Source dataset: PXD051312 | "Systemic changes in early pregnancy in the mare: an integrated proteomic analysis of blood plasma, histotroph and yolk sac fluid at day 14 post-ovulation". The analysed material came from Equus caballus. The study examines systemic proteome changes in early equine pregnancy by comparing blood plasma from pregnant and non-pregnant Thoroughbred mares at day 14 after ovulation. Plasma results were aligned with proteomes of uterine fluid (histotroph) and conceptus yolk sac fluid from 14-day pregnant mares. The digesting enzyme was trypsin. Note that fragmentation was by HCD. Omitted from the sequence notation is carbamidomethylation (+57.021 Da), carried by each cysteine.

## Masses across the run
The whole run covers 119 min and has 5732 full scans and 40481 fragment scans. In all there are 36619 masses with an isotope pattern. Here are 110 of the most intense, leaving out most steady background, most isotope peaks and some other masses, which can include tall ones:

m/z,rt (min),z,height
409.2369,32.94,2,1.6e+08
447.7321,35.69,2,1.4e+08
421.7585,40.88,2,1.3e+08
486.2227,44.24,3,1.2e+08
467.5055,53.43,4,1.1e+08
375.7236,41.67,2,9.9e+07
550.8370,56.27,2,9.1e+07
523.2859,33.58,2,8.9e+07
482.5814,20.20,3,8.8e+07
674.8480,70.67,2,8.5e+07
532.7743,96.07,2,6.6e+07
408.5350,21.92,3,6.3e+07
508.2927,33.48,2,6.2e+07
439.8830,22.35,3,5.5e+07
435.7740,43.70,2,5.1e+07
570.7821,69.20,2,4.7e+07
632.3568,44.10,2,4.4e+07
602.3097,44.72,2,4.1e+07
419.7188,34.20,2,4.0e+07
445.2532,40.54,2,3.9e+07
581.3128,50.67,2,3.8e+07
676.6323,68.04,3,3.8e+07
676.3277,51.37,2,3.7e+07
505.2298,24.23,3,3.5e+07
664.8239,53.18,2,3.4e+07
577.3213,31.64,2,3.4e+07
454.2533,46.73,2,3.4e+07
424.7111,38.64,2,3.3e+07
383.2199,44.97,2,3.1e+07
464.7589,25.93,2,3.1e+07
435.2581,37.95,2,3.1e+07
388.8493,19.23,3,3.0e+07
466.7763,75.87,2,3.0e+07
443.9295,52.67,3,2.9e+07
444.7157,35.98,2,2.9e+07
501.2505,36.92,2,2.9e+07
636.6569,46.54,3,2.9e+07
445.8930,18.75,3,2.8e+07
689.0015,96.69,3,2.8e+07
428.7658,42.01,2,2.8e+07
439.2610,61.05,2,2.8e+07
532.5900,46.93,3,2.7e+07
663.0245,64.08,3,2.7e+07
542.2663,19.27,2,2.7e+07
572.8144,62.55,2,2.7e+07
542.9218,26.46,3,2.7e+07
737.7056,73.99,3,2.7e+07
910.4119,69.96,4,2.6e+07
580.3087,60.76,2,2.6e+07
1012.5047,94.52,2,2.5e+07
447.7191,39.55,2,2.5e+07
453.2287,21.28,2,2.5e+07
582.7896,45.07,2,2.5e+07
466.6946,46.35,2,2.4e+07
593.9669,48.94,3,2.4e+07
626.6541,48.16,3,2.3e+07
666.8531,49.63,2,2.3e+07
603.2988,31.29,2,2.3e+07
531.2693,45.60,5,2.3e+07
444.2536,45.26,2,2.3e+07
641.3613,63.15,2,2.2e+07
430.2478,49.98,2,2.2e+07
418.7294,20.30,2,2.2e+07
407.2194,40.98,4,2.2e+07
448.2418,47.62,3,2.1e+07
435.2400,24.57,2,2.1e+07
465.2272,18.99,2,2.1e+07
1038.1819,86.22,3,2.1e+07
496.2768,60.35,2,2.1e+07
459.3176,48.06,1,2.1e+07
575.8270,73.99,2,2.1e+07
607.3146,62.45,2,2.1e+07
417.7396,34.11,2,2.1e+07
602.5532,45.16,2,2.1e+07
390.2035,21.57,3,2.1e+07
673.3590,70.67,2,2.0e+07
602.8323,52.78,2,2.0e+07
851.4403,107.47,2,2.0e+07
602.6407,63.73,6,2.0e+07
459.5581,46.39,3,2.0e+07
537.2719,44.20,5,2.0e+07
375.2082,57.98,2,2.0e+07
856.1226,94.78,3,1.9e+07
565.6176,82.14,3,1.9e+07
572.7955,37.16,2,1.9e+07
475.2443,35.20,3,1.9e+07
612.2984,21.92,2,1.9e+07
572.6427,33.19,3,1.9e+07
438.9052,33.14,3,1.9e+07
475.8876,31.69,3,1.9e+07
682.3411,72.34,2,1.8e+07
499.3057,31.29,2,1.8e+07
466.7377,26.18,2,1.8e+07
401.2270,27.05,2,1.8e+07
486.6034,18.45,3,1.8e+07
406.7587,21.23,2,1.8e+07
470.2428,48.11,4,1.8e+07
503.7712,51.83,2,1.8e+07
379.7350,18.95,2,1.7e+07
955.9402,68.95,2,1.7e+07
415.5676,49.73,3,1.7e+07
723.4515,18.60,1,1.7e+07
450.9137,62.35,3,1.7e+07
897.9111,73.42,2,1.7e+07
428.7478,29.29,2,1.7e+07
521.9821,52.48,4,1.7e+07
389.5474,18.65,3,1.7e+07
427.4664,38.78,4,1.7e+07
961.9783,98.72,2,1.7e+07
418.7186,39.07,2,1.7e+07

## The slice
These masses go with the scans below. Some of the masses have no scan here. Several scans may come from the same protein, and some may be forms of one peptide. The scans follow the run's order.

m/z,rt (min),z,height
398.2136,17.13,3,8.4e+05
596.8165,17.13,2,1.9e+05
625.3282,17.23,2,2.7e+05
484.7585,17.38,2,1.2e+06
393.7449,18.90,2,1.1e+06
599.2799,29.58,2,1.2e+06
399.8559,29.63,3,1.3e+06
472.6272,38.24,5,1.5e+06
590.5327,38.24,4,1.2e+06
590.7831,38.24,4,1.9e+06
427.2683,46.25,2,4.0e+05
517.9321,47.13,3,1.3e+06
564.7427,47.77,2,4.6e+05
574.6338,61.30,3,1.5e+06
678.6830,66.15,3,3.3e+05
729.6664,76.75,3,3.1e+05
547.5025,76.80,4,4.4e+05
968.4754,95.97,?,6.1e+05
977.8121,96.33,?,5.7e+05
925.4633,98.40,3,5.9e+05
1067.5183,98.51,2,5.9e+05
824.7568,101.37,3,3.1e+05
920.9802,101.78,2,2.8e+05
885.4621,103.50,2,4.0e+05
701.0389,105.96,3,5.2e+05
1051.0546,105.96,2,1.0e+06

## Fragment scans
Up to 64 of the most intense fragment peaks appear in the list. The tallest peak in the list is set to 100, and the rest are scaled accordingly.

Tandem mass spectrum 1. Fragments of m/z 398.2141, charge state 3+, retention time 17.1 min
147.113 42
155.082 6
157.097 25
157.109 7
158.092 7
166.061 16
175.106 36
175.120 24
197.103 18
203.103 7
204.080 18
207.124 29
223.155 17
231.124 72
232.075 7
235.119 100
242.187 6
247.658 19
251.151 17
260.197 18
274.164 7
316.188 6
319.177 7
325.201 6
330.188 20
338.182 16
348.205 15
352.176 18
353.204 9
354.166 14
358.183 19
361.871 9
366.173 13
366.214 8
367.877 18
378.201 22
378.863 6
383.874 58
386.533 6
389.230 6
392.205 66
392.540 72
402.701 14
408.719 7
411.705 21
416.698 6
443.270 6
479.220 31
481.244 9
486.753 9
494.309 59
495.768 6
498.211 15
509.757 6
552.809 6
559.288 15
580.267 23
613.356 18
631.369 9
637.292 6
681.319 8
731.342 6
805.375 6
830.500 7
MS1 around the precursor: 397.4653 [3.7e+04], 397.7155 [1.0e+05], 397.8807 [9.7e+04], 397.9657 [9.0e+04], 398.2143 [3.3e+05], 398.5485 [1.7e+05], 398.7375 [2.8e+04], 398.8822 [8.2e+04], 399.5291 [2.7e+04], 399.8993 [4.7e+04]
Putative peptide: TTCAKHPHIK
P(correct): 0.99
Runners-up: none close
Annotated peaks:
y1 147.113
a2 175.106
b2 203.103
y2-H2O 242.187
y4^2 247.658
y2 260.197
y5^2 316.188
PHI internal 348.205
precursor-NH3^3 392.540
y4 494.309
y8^2 495.768
y5 631.369
b6-H2O 681.319
y7 830.500

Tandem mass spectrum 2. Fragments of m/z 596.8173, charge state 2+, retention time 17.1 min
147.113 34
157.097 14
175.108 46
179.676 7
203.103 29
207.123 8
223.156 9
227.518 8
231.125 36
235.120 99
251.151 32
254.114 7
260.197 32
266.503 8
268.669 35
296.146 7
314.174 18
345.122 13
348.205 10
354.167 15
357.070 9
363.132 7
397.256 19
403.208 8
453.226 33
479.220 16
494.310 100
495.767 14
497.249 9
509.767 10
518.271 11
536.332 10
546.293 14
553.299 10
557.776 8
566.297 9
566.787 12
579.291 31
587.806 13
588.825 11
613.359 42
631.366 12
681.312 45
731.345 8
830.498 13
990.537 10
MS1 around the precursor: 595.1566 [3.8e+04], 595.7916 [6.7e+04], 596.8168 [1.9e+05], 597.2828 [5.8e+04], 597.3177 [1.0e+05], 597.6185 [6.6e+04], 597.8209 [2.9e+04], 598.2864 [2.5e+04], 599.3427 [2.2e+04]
The same neutral mass as scan 1, in a different charge state and at about the same time. Recurring here: scan 1's b2, y1, y2, y4, y5, y7 and y8^2.
Putative peptide: TTCAKHPHIK
P(correct): 0.99
Runners-up: none close
Annotated peaks:
y1 147.113
a2 175.108
b2 203.103
HP-CO internal 207.123
HI-CO internal 223.156
HP internal 235.120
HI internal 251.151
y2 260.197
b3-H2O 345.122
PHI internal 348.205
b3 363.132
y3 397.256
y4 494.310
y8^2 495.767
y9^2 546.293
precursor-H2O^2 587.806
y5 631.366
b6-H2O 681.312
y7 830.498
y8 990.537

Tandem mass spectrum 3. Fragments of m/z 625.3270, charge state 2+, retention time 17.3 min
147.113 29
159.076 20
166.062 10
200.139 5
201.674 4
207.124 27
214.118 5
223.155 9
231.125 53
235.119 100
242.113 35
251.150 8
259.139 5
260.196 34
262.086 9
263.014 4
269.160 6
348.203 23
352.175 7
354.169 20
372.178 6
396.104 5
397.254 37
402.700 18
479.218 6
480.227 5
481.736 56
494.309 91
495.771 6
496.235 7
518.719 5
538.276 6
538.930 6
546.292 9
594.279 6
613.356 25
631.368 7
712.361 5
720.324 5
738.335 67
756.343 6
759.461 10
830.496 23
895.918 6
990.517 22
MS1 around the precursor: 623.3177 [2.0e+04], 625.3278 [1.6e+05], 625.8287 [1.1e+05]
Relative to scan 1, this peptide measures about 57.02 Da heavier. Shared peaks include scan 1's y1, y2, y4, y5, y7 and y8^2.
Putative peptide: GTTCAKHPHIK
P(correct): 0.99
Runners-up: none close
Annotated peaks:
y1 147.113
b2 159.076
AK internal 200.139
HP-CO internal 207.124
HI-CO internal 223.155
HP internal 235.119
b3-H2O 242.113
HI internal 251.150
y2 260.196
TC internal 262.086
PHI internal 348.203
HPH internal 372.178
y3 397.254
y4 494.309
y8^2 495.771
y9^2 546.292
y5 631.368
b7-H2O 738.335
b7 756.343
y6 759.461
y7 830.496
y8 990.517

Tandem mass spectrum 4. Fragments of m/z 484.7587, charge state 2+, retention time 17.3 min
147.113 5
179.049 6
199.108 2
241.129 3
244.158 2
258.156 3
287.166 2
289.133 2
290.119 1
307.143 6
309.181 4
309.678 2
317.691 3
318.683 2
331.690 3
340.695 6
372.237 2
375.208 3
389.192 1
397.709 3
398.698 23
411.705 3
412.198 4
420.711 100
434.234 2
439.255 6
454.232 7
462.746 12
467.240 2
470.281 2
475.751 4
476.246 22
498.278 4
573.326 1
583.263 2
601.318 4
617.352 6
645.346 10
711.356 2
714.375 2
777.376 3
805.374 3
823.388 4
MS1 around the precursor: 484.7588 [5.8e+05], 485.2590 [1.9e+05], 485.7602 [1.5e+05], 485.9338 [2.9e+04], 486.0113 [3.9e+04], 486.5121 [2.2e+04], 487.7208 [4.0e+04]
Putative peptide: TRRTFCK
P(correct): 0.95
Runners-up: none close
Annotated peaks:
y1 147.113
b2-NH3 241.129
b2 258.156
y2-H2O 289.133
y2-NH3 290.119
y2 307.143
b5^2 331.690
b6^2 411.705
y6^2 434.234
precursor-H2O^2 475.751
precursor-NH3^2 476.246
b4-NH3 498.278
b5-NH3 645.346
y5 711.356
b6-NH3 805.374

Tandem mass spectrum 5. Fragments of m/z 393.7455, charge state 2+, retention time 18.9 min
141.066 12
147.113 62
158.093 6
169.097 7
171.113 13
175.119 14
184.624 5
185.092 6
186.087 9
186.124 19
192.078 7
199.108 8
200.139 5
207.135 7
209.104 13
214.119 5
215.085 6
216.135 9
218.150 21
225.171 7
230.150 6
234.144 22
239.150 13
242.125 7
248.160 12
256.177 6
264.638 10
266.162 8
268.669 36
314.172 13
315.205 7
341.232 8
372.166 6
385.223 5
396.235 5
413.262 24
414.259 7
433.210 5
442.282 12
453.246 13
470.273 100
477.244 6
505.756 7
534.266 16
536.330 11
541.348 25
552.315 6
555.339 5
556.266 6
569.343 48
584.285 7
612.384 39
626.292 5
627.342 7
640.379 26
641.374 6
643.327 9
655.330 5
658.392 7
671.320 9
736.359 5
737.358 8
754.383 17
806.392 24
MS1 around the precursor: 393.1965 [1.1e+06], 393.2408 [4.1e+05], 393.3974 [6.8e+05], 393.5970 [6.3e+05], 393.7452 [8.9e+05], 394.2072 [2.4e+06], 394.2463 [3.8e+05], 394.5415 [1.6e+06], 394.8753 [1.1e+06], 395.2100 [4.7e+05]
Putative peptide: RIAEVAK
P(correct): 0.90
Runners-up: none close
Annotated peaks:
y1 147.113
y2-H2O 200.139
y2 218.150
IAE internal 314.172
b3 341.232
b4-NH3 453.246
b4 470.273
a5 541.348
b5-NH3 552.315
b5 569.343
a6 612.384
b6 640.379

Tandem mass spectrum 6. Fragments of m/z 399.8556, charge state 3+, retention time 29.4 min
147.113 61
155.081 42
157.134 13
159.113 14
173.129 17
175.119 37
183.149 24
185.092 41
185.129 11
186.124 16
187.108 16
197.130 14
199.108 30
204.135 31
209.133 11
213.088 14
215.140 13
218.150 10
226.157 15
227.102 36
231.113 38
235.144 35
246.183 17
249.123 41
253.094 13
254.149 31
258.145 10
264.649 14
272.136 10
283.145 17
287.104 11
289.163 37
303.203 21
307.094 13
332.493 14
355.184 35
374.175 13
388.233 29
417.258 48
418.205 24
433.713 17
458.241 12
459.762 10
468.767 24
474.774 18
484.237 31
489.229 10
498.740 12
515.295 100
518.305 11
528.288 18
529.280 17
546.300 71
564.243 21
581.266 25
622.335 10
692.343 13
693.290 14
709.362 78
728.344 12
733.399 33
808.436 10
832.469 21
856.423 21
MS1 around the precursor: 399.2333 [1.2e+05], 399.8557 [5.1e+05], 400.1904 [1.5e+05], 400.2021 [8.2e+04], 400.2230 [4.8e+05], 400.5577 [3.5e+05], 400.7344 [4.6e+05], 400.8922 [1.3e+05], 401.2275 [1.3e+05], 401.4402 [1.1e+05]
Putative peptide: DPEFYENRK
P(correct): 0.99
Runners-up: none close
Annotated peaks:
y1 147.113
a2 185.092
y3^2 209.133
b2 213.088
y4-H2O^2 264.649
y5^2 355.184
y3 417.258
y7-H2O^2 484.237
y4-H2O 528.288
y4-NH3 529.280
y4 546.300
y5-NH3 692.343
y5 709.362
y6 856.423

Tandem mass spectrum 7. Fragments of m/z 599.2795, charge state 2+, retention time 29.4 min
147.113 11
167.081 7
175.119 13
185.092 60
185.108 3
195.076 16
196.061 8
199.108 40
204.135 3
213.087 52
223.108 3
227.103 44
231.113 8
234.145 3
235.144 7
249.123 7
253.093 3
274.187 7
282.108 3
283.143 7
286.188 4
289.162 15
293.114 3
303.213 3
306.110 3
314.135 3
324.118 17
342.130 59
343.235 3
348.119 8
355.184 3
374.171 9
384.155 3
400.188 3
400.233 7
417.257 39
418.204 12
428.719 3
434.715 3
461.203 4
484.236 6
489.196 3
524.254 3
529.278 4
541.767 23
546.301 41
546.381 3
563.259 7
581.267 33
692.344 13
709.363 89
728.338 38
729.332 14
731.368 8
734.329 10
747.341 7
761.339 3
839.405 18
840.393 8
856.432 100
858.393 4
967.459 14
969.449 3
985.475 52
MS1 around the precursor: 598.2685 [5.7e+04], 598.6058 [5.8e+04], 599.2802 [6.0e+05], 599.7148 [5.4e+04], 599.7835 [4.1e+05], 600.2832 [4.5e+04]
Same neutral mass as scan 6, in a different charge state and at about the same time. Shared peaks include that scan's b2, y1, y3, y4, y5, y5^2 and y6.
Putative peptide: DPEFYENRK
P(correct): 0.99
Runners-up: none close
Annotated peaks:
y1 147.113
a2 185.092
b2-H2O 195.076
PE-CO internal 199.108
b2 213.087
PE internal 227.103
y2-NH3 286.188
YE internal 293.114
y2 303.213
a3 314.135
b3-H2O 324.118
b3 342.130
y5^2 355.184
PEF internal 374.171
y3-NH3 400.233
y3 417.257
y6^2 428.719
a4 461.203
y7-H2O^2 484.236
b4 489.196
y4-NH3 529.278
y8^2 541.767
y4 546.301
YENR internal 563.259
y5 709.363
y6-NH3 839.405
y6 856.432
y7-H2O 967.459
y7 985.475

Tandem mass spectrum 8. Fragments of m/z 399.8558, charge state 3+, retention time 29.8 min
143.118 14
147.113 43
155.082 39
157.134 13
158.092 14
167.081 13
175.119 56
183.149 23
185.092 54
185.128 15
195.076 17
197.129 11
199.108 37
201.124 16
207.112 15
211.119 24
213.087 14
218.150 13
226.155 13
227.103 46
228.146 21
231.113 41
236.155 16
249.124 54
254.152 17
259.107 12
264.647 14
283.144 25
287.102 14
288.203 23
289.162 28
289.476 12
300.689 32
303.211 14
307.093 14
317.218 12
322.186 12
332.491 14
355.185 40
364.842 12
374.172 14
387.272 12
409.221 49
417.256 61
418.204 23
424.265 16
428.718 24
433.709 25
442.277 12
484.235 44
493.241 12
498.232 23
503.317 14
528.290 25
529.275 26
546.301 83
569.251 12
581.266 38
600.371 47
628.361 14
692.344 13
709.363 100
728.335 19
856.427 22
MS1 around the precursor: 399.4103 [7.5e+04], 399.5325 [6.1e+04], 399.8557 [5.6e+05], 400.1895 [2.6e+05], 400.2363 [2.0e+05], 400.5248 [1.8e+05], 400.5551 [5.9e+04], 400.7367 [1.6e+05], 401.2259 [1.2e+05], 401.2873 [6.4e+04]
The same precursor as scan 6 and at about the same time. The peaks in common include that scan's b2, y1, y3, y4, y5, y5^2 and y6.
Putative peptide: DPEFYENRK
P(correct): 0.99
Runners-up: none close
Annotated peaks:
y1 147.113
a2 185.092
b2-H2O 195.076
b2 213.087
y4-H2O^2 264.647
y2 303.211
y5^2 355.185
PEF internal 374.172
y3 417.256
y6^2 428.718
y7-H2O^2 484.235
y7^2 493.241
y4-H2O 528.290
y4-NH3 529.275
y4 546.301
y5-NH3 692.344
y5 709.363
y6 856.427

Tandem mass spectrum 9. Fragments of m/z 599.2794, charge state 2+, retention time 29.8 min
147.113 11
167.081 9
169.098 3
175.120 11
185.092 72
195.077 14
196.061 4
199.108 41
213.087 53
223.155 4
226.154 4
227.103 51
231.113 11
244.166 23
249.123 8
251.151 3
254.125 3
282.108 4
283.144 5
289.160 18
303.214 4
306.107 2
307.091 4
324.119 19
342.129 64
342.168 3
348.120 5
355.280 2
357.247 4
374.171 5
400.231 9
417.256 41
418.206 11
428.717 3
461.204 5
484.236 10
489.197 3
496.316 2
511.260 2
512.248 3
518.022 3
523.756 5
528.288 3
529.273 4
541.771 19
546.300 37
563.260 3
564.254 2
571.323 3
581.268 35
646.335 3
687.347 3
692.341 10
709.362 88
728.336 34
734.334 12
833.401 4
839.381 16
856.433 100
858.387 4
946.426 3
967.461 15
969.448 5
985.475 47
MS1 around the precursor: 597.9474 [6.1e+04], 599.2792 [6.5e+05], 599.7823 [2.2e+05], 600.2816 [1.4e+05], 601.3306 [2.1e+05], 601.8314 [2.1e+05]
The same precursor as scan 7 and at about the same time. Shared peaks include that scan's y2, y3, y4, y5, y6, y6^2, y7 and y8^2.
Putative peptide: DPEFYENRK
P(correct): 0.99
Runners-up: none close
Annotated peaks:
y1 147.113
a2 185.092
b2-H2O 195.077
PE-CO internal 199.108
b2 213.087
PE internal 227.103
y2 303.214
b3-H2O 324.119
b3 342.129
PEF internal 374.171
y3-NH3 400.231
y3 417.256
y6^2 428.717
a4 461.204
y7-H2O^2 484.236
b4 489.197
y4-H2O 528.288
y4-NH3 529.273
y8^2 541.771
y4 546.300
YENR internal 563.260
y5-NH3 692.341
y5 709.362
y6 856.433
y7-H2O 967.461
y7 985.475

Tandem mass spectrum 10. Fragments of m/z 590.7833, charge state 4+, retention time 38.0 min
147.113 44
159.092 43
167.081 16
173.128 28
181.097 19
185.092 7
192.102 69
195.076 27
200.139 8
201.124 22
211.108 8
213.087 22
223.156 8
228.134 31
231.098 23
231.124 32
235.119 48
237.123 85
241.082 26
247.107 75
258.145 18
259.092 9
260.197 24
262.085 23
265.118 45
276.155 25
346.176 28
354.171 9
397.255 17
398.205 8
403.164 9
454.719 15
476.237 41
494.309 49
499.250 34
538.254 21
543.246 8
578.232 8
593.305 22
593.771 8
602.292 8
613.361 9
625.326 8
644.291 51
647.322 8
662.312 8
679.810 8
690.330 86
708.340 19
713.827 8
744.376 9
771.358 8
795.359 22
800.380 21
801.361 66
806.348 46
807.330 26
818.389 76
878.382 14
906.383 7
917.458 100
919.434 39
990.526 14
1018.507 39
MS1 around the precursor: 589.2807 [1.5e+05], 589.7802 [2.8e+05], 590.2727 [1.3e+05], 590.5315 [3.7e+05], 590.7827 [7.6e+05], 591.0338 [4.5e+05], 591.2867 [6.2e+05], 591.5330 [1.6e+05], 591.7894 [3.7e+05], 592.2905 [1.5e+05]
Putative peptide: EEYCSRVWGTTCAKHPHIK selected as M+1
P(correct): 0.90
Runners-up: none close
Annotated peaks:
y1 147.113
imm. W 159.092
a2 231.098
b2-H2O 241.082
b2 259.092
y2 260.197
y3 397.255
y4 494.309
y11^2 625.326
b7-H2O 906.383
y8 990.526

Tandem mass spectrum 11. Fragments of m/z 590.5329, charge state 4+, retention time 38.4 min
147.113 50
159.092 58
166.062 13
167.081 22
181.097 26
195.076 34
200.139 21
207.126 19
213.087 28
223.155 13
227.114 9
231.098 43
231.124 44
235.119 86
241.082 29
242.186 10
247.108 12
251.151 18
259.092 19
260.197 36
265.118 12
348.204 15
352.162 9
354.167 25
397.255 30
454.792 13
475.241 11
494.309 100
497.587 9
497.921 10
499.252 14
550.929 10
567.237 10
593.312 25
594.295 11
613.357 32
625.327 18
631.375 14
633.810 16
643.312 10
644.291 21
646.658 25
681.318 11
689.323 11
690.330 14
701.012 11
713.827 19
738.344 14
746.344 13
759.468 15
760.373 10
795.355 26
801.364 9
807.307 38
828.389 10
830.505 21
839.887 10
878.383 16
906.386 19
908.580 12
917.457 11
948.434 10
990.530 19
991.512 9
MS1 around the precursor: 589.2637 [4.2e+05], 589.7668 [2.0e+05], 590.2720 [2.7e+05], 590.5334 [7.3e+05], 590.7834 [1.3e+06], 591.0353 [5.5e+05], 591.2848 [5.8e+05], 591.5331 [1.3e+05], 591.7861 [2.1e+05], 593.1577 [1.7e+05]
Against scan 3, this peptide measures about 1109.46 Da heavier. Shared peaks include scan 3's y1, y2, y3, y4, y6, y7 and y8.
Putative peptide: EEYCSRVWGTTCAKHPHIK
P(correct): 0.99
Runners-up: none close
Annotated peaks:
y1 147.113
imm. W 159.092
AK internal 200.139
HI-CO internal 223.155
a2 231.098
HP internal 235.119
b2-H2O 241.082
y2-H2O 242.186
HI internal 251.151
b2 259.092
y2 260.197
PHI internal 348.204
y3 397.255
y4 494.309
YCSR internal 567.237
y15^3 593.312
y11^2 625.327
y16^3 646.658
y17^3 701.012
b18^3 738.344
y6 759.468
b6-H2O 807.307
y7 830.505
b7-H2O 906.386
y8 990.530

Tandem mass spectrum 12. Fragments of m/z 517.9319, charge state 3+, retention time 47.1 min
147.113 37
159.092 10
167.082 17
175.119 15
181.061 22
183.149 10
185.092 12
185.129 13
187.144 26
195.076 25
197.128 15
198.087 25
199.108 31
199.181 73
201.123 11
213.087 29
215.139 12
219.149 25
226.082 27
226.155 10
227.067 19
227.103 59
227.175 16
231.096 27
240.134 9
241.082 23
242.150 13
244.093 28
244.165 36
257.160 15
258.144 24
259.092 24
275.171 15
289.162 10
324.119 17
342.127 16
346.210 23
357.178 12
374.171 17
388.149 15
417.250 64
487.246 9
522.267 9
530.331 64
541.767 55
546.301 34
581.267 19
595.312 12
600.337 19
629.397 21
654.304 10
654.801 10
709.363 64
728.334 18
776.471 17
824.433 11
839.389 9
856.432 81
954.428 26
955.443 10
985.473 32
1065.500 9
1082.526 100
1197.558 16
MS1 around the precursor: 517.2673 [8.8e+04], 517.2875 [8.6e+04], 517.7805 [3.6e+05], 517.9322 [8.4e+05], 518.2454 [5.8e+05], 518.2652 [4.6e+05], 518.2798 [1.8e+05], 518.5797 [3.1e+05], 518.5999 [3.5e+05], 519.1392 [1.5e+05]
Compared with scan 8, this peptide measures about 354.23 Da heavier. Recurring here: that scan's y1, y4, y5 and y6.
Putative peptide: ILQDPEFYENRK
P(correct): 0.99
Runners-up: none close
Annotated peaks:
y1 147.113
a2 199.181
b2 227.175
DPE-H2O internal 324.119
DPE internal 342.127
LQD internal 357.178
PEF internal 374.171
y8^2 541.767
y4 546.301
y10-H2O^2 654.304
y10-NH3^2 654.801
y5 709.363
y6 856.432
y7 985.473
y8-NH3 1065.500
y8 1082.526
y9 1197.558

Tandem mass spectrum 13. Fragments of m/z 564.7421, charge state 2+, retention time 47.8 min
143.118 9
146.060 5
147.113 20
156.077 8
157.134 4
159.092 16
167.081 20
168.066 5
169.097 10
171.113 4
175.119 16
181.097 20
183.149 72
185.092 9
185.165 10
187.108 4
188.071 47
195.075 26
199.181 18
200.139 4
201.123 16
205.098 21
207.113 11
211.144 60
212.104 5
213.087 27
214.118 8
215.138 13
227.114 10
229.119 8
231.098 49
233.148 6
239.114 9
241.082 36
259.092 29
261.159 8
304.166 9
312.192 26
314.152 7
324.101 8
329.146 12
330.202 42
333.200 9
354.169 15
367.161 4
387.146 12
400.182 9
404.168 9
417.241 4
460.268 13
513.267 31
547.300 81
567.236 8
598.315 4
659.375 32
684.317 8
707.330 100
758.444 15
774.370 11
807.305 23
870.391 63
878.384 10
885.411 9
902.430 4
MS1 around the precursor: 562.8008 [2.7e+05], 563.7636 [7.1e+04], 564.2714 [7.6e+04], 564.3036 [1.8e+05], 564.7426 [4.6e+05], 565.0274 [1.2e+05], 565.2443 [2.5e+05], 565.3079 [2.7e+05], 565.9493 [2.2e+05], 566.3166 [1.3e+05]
Putative peptide: EEYCSRVW
P(correct): 0.99
Runners-up: none close
Annotated peaks:
imm. W 159.092
y1 205.098
a2 231.098
b2-H2O 241.082
b2 259.092
y2 304.166
y5^2 354.169
CSR internal 404.168
y3 460.268
y4 547.300
YCSR internal 567.236
y5 707.330
b6-H2O 807.305
y6 870.391

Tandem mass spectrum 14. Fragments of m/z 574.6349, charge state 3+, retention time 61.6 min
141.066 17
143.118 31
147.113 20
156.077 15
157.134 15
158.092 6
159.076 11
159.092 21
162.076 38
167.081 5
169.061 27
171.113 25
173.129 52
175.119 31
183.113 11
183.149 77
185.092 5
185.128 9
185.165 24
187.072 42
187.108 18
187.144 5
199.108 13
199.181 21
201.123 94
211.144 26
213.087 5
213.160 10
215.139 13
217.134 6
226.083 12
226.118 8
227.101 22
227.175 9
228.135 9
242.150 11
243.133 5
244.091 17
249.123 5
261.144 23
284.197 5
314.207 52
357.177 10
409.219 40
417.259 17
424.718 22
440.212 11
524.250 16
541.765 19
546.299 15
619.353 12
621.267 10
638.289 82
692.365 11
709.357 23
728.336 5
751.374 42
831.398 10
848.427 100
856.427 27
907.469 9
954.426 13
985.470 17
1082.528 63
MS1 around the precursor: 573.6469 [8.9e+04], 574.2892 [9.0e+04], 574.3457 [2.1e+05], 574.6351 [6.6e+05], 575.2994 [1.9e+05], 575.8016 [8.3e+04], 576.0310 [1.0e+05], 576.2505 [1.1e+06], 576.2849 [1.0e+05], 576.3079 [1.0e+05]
Relative to scan 12, this peptide measures about 170.11 Da heavier. The peaks in common include that scan's y1, y4, y5, y6, y7, y8 and y8^2.
Putative peptide: VAILQDPEFYENRK
P(correct): 0.99
Runners-up: none close
Annotated peaks:
a2 143.118
y1 147.113
b2 171.113
b3 284.197
y3 417.259
y8^2 541.765
y4 546.299
y5 709.357
y6 856.427
y7 985.470
y8 1082.528

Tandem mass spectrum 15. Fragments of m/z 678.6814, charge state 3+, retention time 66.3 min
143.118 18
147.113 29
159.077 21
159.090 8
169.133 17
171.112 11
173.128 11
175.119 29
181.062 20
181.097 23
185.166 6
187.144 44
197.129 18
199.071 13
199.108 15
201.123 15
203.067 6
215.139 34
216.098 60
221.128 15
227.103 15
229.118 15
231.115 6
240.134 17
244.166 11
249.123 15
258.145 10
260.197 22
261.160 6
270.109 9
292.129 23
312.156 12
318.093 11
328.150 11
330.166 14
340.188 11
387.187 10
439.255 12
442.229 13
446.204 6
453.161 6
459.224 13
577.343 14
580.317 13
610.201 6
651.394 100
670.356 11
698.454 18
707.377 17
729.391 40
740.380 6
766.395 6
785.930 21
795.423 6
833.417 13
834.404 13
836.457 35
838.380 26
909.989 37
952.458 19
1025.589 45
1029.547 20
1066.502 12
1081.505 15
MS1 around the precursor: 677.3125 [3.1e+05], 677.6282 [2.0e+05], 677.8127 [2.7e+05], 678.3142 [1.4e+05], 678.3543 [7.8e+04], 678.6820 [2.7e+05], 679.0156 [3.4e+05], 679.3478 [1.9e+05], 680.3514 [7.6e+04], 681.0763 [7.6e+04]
Putative peptide: TGIDSDYEKPETPELVLK
P(correct): 0.85
Runners-up: none close
Annotated peaks:
y1 147.113
b2 159.077
a3 244.166
y2 260.197
b4 387.187
y10^2 577.343
y6 698.454
b15^2 838.380
y9 1025.589

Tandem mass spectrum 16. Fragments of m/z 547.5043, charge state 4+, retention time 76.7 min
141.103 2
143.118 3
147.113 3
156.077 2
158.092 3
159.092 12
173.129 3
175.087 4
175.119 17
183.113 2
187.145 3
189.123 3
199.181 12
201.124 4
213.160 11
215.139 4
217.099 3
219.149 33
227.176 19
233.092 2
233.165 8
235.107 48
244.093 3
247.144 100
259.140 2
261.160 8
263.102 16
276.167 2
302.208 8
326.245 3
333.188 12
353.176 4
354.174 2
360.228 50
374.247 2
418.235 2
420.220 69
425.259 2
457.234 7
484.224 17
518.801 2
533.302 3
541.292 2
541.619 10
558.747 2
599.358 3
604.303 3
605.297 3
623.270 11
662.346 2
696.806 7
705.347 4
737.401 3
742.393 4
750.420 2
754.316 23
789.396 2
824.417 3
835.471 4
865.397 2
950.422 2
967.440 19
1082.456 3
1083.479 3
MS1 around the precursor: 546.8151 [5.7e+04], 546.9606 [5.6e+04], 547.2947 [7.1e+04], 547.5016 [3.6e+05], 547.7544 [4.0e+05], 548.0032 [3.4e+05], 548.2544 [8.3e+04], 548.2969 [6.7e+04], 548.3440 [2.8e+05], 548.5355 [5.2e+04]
Putative peptide: DFYDPARHNEFDFISGTR
P(correct): 0.99
Runners-up: none close
Annotated peaks:
y1-NH3 158.092
y1 175.119
a2 235.107
y2-NH3 259.140
b2 263.102
y2 276.167
y3 333.188
y4 420.220
y5 533.302
b9^2 558.747
b10^2 623.270
b11^2 696.806
PARHNE internal 705.347
b12^2 754.316

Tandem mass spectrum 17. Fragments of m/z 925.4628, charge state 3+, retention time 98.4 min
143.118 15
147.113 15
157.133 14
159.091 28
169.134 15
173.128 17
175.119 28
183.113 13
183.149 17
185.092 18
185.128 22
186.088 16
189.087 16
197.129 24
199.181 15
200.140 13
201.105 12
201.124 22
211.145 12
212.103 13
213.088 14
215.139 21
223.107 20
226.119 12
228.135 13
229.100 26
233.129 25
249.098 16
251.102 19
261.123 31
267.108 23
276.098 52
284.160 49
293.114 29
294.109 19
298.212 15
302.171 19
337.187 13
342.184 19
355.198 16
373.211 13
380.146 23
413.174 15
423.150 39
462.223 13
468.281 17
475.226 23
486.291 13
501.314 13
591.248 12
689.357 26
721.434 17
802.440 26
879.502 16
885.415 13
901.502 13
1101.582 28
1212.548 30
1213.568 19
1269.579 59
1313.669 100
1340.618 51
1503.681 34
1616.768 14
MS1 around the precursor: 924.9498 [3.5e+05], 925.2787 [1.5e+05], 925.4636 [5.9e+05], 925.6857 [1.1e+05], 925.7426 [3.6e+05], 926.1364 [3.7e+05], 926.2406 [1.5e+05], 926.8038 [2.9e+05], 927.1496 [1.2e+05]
Putative peptide: STIIAIFPSPMLYAGPTEVQWHCR
P(correct): 0.90
Runners-up: none close
Annotated peaks:
imm. W 159.091
y1 175.119
b2 189.087
AGP internal 226.119
b3-H2O 284.160
IIA internal 298.212
b3 302.171
PML internal 342.184
b5-H2O 468.281
b5 486.291
y6 885.415
y9 1212.548
y10 1269.579
y11 1340.618
y12 1503.681
y13 1616.768

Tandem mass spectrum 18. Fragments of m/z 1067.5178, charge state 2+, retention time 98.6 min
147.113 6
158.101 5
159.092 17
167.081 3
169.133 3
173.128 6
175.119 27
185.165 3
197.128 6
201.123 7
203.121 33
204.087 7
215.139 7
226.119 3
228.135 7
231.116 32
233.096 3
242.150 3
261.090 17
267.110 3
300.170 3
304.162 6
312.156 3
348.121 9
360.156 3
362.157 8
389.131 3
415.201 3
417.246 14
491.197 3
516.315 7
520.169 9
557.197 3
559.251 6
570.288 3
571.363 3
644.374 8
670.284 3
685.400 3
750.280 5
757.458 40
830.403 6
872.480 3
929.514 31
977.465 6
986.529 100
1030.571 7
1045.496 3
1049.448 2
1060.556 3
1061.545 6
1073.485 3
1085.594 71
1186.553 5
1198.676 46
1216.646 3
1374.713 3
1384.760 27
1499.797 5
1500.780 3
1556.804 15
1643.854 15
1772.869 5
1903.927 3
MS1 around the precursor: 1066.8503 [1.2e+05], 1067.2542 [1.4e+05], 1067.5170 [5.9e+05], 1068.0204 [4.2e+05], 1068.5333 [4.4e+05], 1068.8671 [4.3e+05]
Putative peptide: MVMESGDWLVGGDLQVLER
P(correct): 0.99
Runners-up: none close
Annotated peaks:
imm. W 159.092
y1 175.119
a2 203.121
QV internal 228.135
b2 231.116
ME-CO internal 233.096
LQ internal 242.150
ME internal 261.090
WL internal 300.170
y2 304.162
MES internal 348.121
VME internal 360.156
b3 362.157
ESGD internal 389.131
DWL internal 415.201
y3 417.246
b4 491.197
y4 516.315
y5 644.374
b7 750.280
y6 757.458
y7 872.480
y8 929.514
y9 986.529
b9 1049.448
y10 1085.594
y11 1198.676
y12 1384.760
y13 1499.797
y14 1556.804
y15 1643.854
y16 1772.869
y17 1903.927

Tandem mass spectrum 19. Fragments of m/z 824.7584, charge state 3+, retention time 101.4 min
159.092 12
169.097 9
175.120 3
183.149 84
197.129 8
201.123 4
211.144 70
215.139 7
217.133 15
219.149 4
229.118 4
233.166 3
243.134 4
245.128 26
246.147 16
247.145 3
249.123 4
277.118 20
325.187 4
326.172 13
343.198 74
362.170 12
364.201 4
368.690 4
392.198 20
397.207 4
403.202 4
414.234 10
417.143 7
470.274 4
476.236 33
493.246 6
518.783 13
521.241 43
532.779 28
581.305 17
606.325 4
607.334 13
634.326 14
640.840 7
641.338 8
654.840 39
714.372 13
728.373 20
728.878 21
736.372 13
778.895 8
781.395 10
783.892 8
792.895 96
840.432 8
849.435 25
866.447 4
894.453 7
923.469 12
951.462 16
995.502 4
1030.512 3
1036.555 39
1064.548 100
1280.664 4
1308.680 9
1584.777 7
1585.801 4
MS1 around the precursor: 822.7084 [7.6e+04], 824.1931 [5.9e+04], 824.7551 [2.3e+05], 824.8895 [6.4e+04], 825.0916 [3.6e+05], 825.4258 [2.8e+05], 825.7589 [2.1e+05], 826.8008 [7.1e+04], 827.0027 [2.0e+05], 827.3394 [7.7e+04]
Putative peptide: AREIHESAGLPFFEIFVDAPLN
P(correct): 0.99
Runners-up: none close
Annotated peaks:
AP internal 169.097
LP-CO internal 183.149
LP internal 211.144
EI-CO internal 215.139
PF-CO internal 217.133
FV-CO internal 219.149
y2-NH3 229.118
EI internal 243.134
PF internal 245.128
y2 246.147
FV internal 247.145
FE-CO internal 249.123
FE internal 277.118
y3-H2O 325.187
y3-NH3 326.172
y3 343.198
FVD internal 362.170
b6^2 368.690
PFF internal 392.198
y4-NH3 397.207
b7-H2O^2 403.202
y4 414.234
b4 470.274
b9^2 476.236
PFFE internal 521.241
b10^2 532.779
b11^2 581.305
b5 607.334
PFFEI internal 634.326
b12^2 654.840
b13^2 728.373
b13^2 iso1 728.878
b6 736.372
PFFEIF internal 781.395
b14-H2O^2 783.892
b14^2 792.895
b15-H2O^2 840.432
b15^2 849.435
a8 866.447
b8 894.453
a9 923.469
b9 951.462
a10 1036.555
b10 1064.548
b12 1308.680
b14 1584.777

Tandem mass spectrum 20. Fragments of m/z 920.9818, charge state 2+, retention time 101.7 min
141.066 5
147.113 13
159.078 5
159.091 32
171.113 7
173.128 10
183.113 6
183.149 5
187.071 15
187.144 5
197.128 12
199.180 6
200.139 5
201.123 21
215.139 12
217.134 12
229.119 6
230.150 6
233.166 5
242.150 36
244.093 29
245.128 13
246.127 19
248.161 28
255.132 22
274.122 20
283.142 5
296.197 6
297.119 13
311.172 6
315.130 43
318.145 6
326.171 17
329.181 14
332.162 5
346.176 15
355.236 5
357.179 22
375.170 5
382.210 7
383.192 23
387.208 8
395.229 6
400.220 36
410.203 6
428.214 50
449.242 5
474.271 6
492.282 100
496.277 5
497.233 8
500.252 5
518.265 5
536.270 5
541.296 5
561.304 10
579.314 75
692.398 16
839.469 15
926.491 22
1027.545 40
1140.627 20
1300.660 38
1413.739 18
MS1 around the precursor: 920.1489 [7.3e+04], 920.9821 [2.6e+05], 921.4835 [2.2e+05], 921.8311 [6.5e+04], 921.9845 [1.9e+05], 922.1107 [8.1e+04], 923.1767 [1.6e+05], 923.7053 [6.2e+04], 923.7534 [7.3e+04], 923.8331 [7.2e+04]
Putative peptide: ADAGLICITSFISPFTK
P(correct): 0.98
Runners-up: none close
Annotated peaks:
y1 147.113
a2 159.078
GL internal 171.113
IS-CO internal 173.128
IS-H2O internal 183.113
b2 187.071
IT-CO internal 187.144
IT-H2O internal 197.128
IS internal 201.123
IT internal 215.139
PF-CO internal 217.134
y2-H2O 230.150
AGL internal 242.150
DAG internal 244.093
PF internal 245.128
IC-CO internal 246.127
y2 248.161
IC internal 274.122
b4-H2O 297.119
b4 315.130
SPF internal 332.162
PFT internal 346.176
AGLI internal 355.236
DAGL internal 357.179
CIT internal 375.170
LIC internal 387.208
y3 395.229
a5 400.220
b5-H2O 410.203
b5 428.214
ITSF internal 449.242
y4-H2O 474.271
y4 492.282
b6 541.296
y5-H2O 561.304
y5 579.314
y6 692.398
y7 839.469
y8 926.491
y9 1027.545
y10 1140.627
y11 1300.660
y12 1413.739

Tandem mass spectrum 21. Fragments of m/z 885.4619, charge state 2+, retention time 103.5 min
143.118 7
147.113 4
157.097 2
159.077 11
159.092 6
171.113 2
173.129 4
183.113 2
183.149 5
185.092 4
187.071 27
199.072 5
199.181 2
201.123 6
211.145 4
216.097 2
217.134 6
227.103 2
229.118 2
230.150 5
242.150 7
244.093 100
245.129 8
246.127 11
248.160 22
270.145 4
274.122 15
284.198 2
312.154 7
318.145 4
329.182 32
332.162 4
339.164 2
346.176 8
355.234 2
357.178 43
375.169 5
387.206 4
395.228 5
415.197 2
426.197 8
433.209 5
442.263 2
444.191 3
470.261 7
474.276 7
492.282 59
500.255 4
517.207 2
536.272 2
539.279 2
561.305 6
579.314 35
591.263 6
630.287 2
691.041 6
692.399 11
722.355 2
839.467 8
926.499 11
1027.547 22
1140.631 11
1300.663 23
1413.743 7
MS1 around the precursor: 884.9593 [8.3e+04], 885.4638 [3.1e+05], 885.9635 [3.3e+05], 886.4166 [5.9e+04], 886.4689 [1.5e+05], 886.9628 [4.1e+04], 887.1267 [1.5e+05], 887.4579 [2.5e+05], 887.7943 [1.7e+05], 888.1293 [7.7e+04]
Relative to scan 20, this peptide measures about 71.04 Da lighter. The peaks in common include scan 20's y5, y6, y7, y8, y9, y10, y11 and y12. Shifted by that mass: that scan's b4 to 244.093 (b3 here), b5 to 357.178 (b4 here), b6 to 470.261 (b5 here).
Putative peptide: DAGLICITSFISPFTK
P(correct): 0.99
Runners-up: none close
Annotated peaks:
GL-CO internal 143.118
y1 147.113
SP-CO internal 157.097
a2 159.077
GL internal 171.113
IS-CO internal 173.129
IS-H2O internal 183.113
SP internal 185.092
b2 187.071
IS internal 201.123
a3 216.097
PF-CO internal 217.134
y2-H2O 230.150
AGL internal 242.150
b3 244.093
PF internal 245.129
IC-CO internal 246.127
y2 248.160
IC internal 274.122
GLI internal 284.198
a4 329.182
SPF internal 332.162
b4-H2O 339.164
PFT internal 346.176
AGLI internal 355.234
b4 357.178
CIT internal 375.169
LIC internal 387.206
y3 395.228
SPFT internal 433.209
a5 442.263
b5 470.261
y4-H2O 474.276
y4 492.282
y5-H2O 561.305
y5 579.314
b6 630.287
y6 692.399
y7 839.467
y8 926.499
y9 1027.547
y10 1140.631
y11 1300.663
y12 1413.743

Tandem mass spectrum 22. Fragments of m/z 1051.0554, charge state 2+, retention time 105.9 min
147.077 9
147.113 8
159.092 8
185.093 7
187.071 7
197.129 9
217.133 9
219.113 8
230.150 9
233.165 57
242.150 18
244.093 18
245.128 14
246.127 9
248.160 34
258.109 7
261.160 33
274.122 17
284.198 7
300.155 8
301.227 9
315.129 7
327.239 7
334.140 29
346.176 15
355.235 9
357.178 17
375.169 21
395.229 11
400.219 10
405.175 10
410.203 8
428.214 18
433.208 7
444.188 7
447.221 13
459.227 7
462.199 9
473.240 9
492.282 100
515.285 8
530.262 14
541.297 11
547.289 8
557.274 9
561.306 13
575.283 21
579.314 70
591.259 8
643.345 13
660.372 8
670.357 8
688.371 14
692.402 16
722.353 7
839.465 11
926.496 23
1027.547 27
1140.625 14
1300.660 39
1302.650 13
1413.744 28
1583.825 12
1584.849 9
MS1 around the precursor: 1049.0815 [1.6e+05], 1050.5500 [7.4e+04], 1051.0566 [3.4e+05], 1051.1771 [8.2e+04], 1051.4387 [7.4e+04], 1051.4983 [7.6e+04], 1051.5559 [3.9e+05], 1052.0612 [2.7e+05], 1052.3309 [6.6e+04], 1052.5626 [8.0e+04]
Relative to scan 20, the neutral mass is about 260.15 Da heavier. The peaks in common include that scan's y5, y6, y7, y8, y9, y10, y11 and y12. Moved by the same mass: scan 20's b2 to 447.221 (b4 here), b4 to 575.283 (b6 here), b5 to 688.371 (b7 here).
Putative peptide: LFADAGLICITSFISPFTK
P(correct): 0.99
Runners-up: none close
Annotated peaks:
y1 147.113
SP internal 185.093
AD internal 187.071
PF-CO internal 217.133
FA internal 219.113
y2-H2O 230.150
a2 233.165
AGL internal 242.150
DAG internal 244.093
PF internal 245.128
IC-CO internal 246.127
y2 248.160
ADA internal 258.109
b2 261.160
IC internal 274.122
GLI internal 284.198
ADAG internal 315.129
FAD internal 334.140
PFT internal 346.176
AGLI internal 355.235
DAGL internal 357.178
CIT internal 375.169
y3 395.229
FADA internal 405.175
SPFT internal 433.208
b4 447.221
CITS internal 462.199
y4 492.282
a6 547.289
b6-H2O 557.274
y5-H2O 561.306
b6 575.283
y5 579.314
a7 660.372
b7-H2O 670.357
b7 688.371
y6 692.402
y7 839.465
y8 926.496
y9 1027.547
y10 1140.625
y11 1300.660
y12 1413.744

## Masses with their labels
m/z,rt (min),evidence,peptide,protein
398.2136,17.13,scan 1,TTCAKHPHIK,PAPSS2
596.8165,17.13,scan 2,TTCAKHPHIK,PAPSS2
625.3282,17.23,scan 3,GTTCAKHPHIK,PAPSS2
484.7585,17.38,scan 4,TRRTFCK,MGAT2
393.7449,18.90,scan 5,RIAEVAK,PAPSS2
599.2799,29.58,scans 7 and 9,DPEFYENRK,PAPSS2
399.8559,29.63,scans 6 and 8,DPEFYENRK,PAPSS2
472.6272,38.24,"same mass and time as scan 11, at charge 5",EEYCSRVWGTTCAKHPHIK,PAPSS2
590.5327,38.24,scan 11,EEYCSRVWGTTCAKHPHIK,PAPSS2
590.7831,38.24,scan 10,EEYCSRVWGTTCAKHPHIK selected as M+1,PAPSS2
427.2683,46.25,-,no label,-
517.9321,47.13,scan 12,ILQDPEFYENRK,PAPSS2
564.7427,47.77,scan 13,EEYCSRVW,PAPSS2
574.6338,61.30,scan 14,VAILQDPEFYENRK,PAPSS2
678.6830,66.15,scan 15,TGIDSDYEKPETPELVLK,PAPSS2
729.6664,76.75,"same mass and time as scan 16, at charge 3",DFYDPARHNEFDFISGTR,PAPSS2
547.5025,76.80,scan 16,DFYDPARHNEFDFISGTR,PAPSS2
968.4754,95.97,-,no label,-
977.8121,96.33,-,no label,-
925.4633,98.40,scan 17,STIIAIFPSPMLYAGPTEVQWHCR,PAPSS2
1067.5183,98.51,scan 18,MVMESGDWLVGGDLQVLER,PAPSS2
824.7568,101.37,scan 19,AREIHESAGLPFFEIFVDAPLN,PAPSS2
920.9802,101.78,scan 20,ADAGLICITSFISPFTK,PAPSS2
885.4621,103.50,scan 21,DAGLICITSFISPFTK,PAPSS2
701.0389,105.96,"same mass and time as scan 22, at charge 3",LFADAGLICITSFISPFTK,PAPSS2
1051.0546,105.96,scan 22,LFADAGLICITSFISPFTK,PAPSS2

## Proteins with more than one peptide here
- Scans 1, 2, 3, 5, 6, 7, 8, 9, 10, 11, 12, 13, 14, 15, 16, 17, 18, 19, 20, 21 and 22: 16 peptides of 3'-phosphoadenosine 5'-phosphosulfate synthase 2 (PAPSS2, A0A3Q2HJZ9). These scans cover residues 102-127, 132-153, 176-193, 330-381, 480-503 and 568-585 of its 620 residues.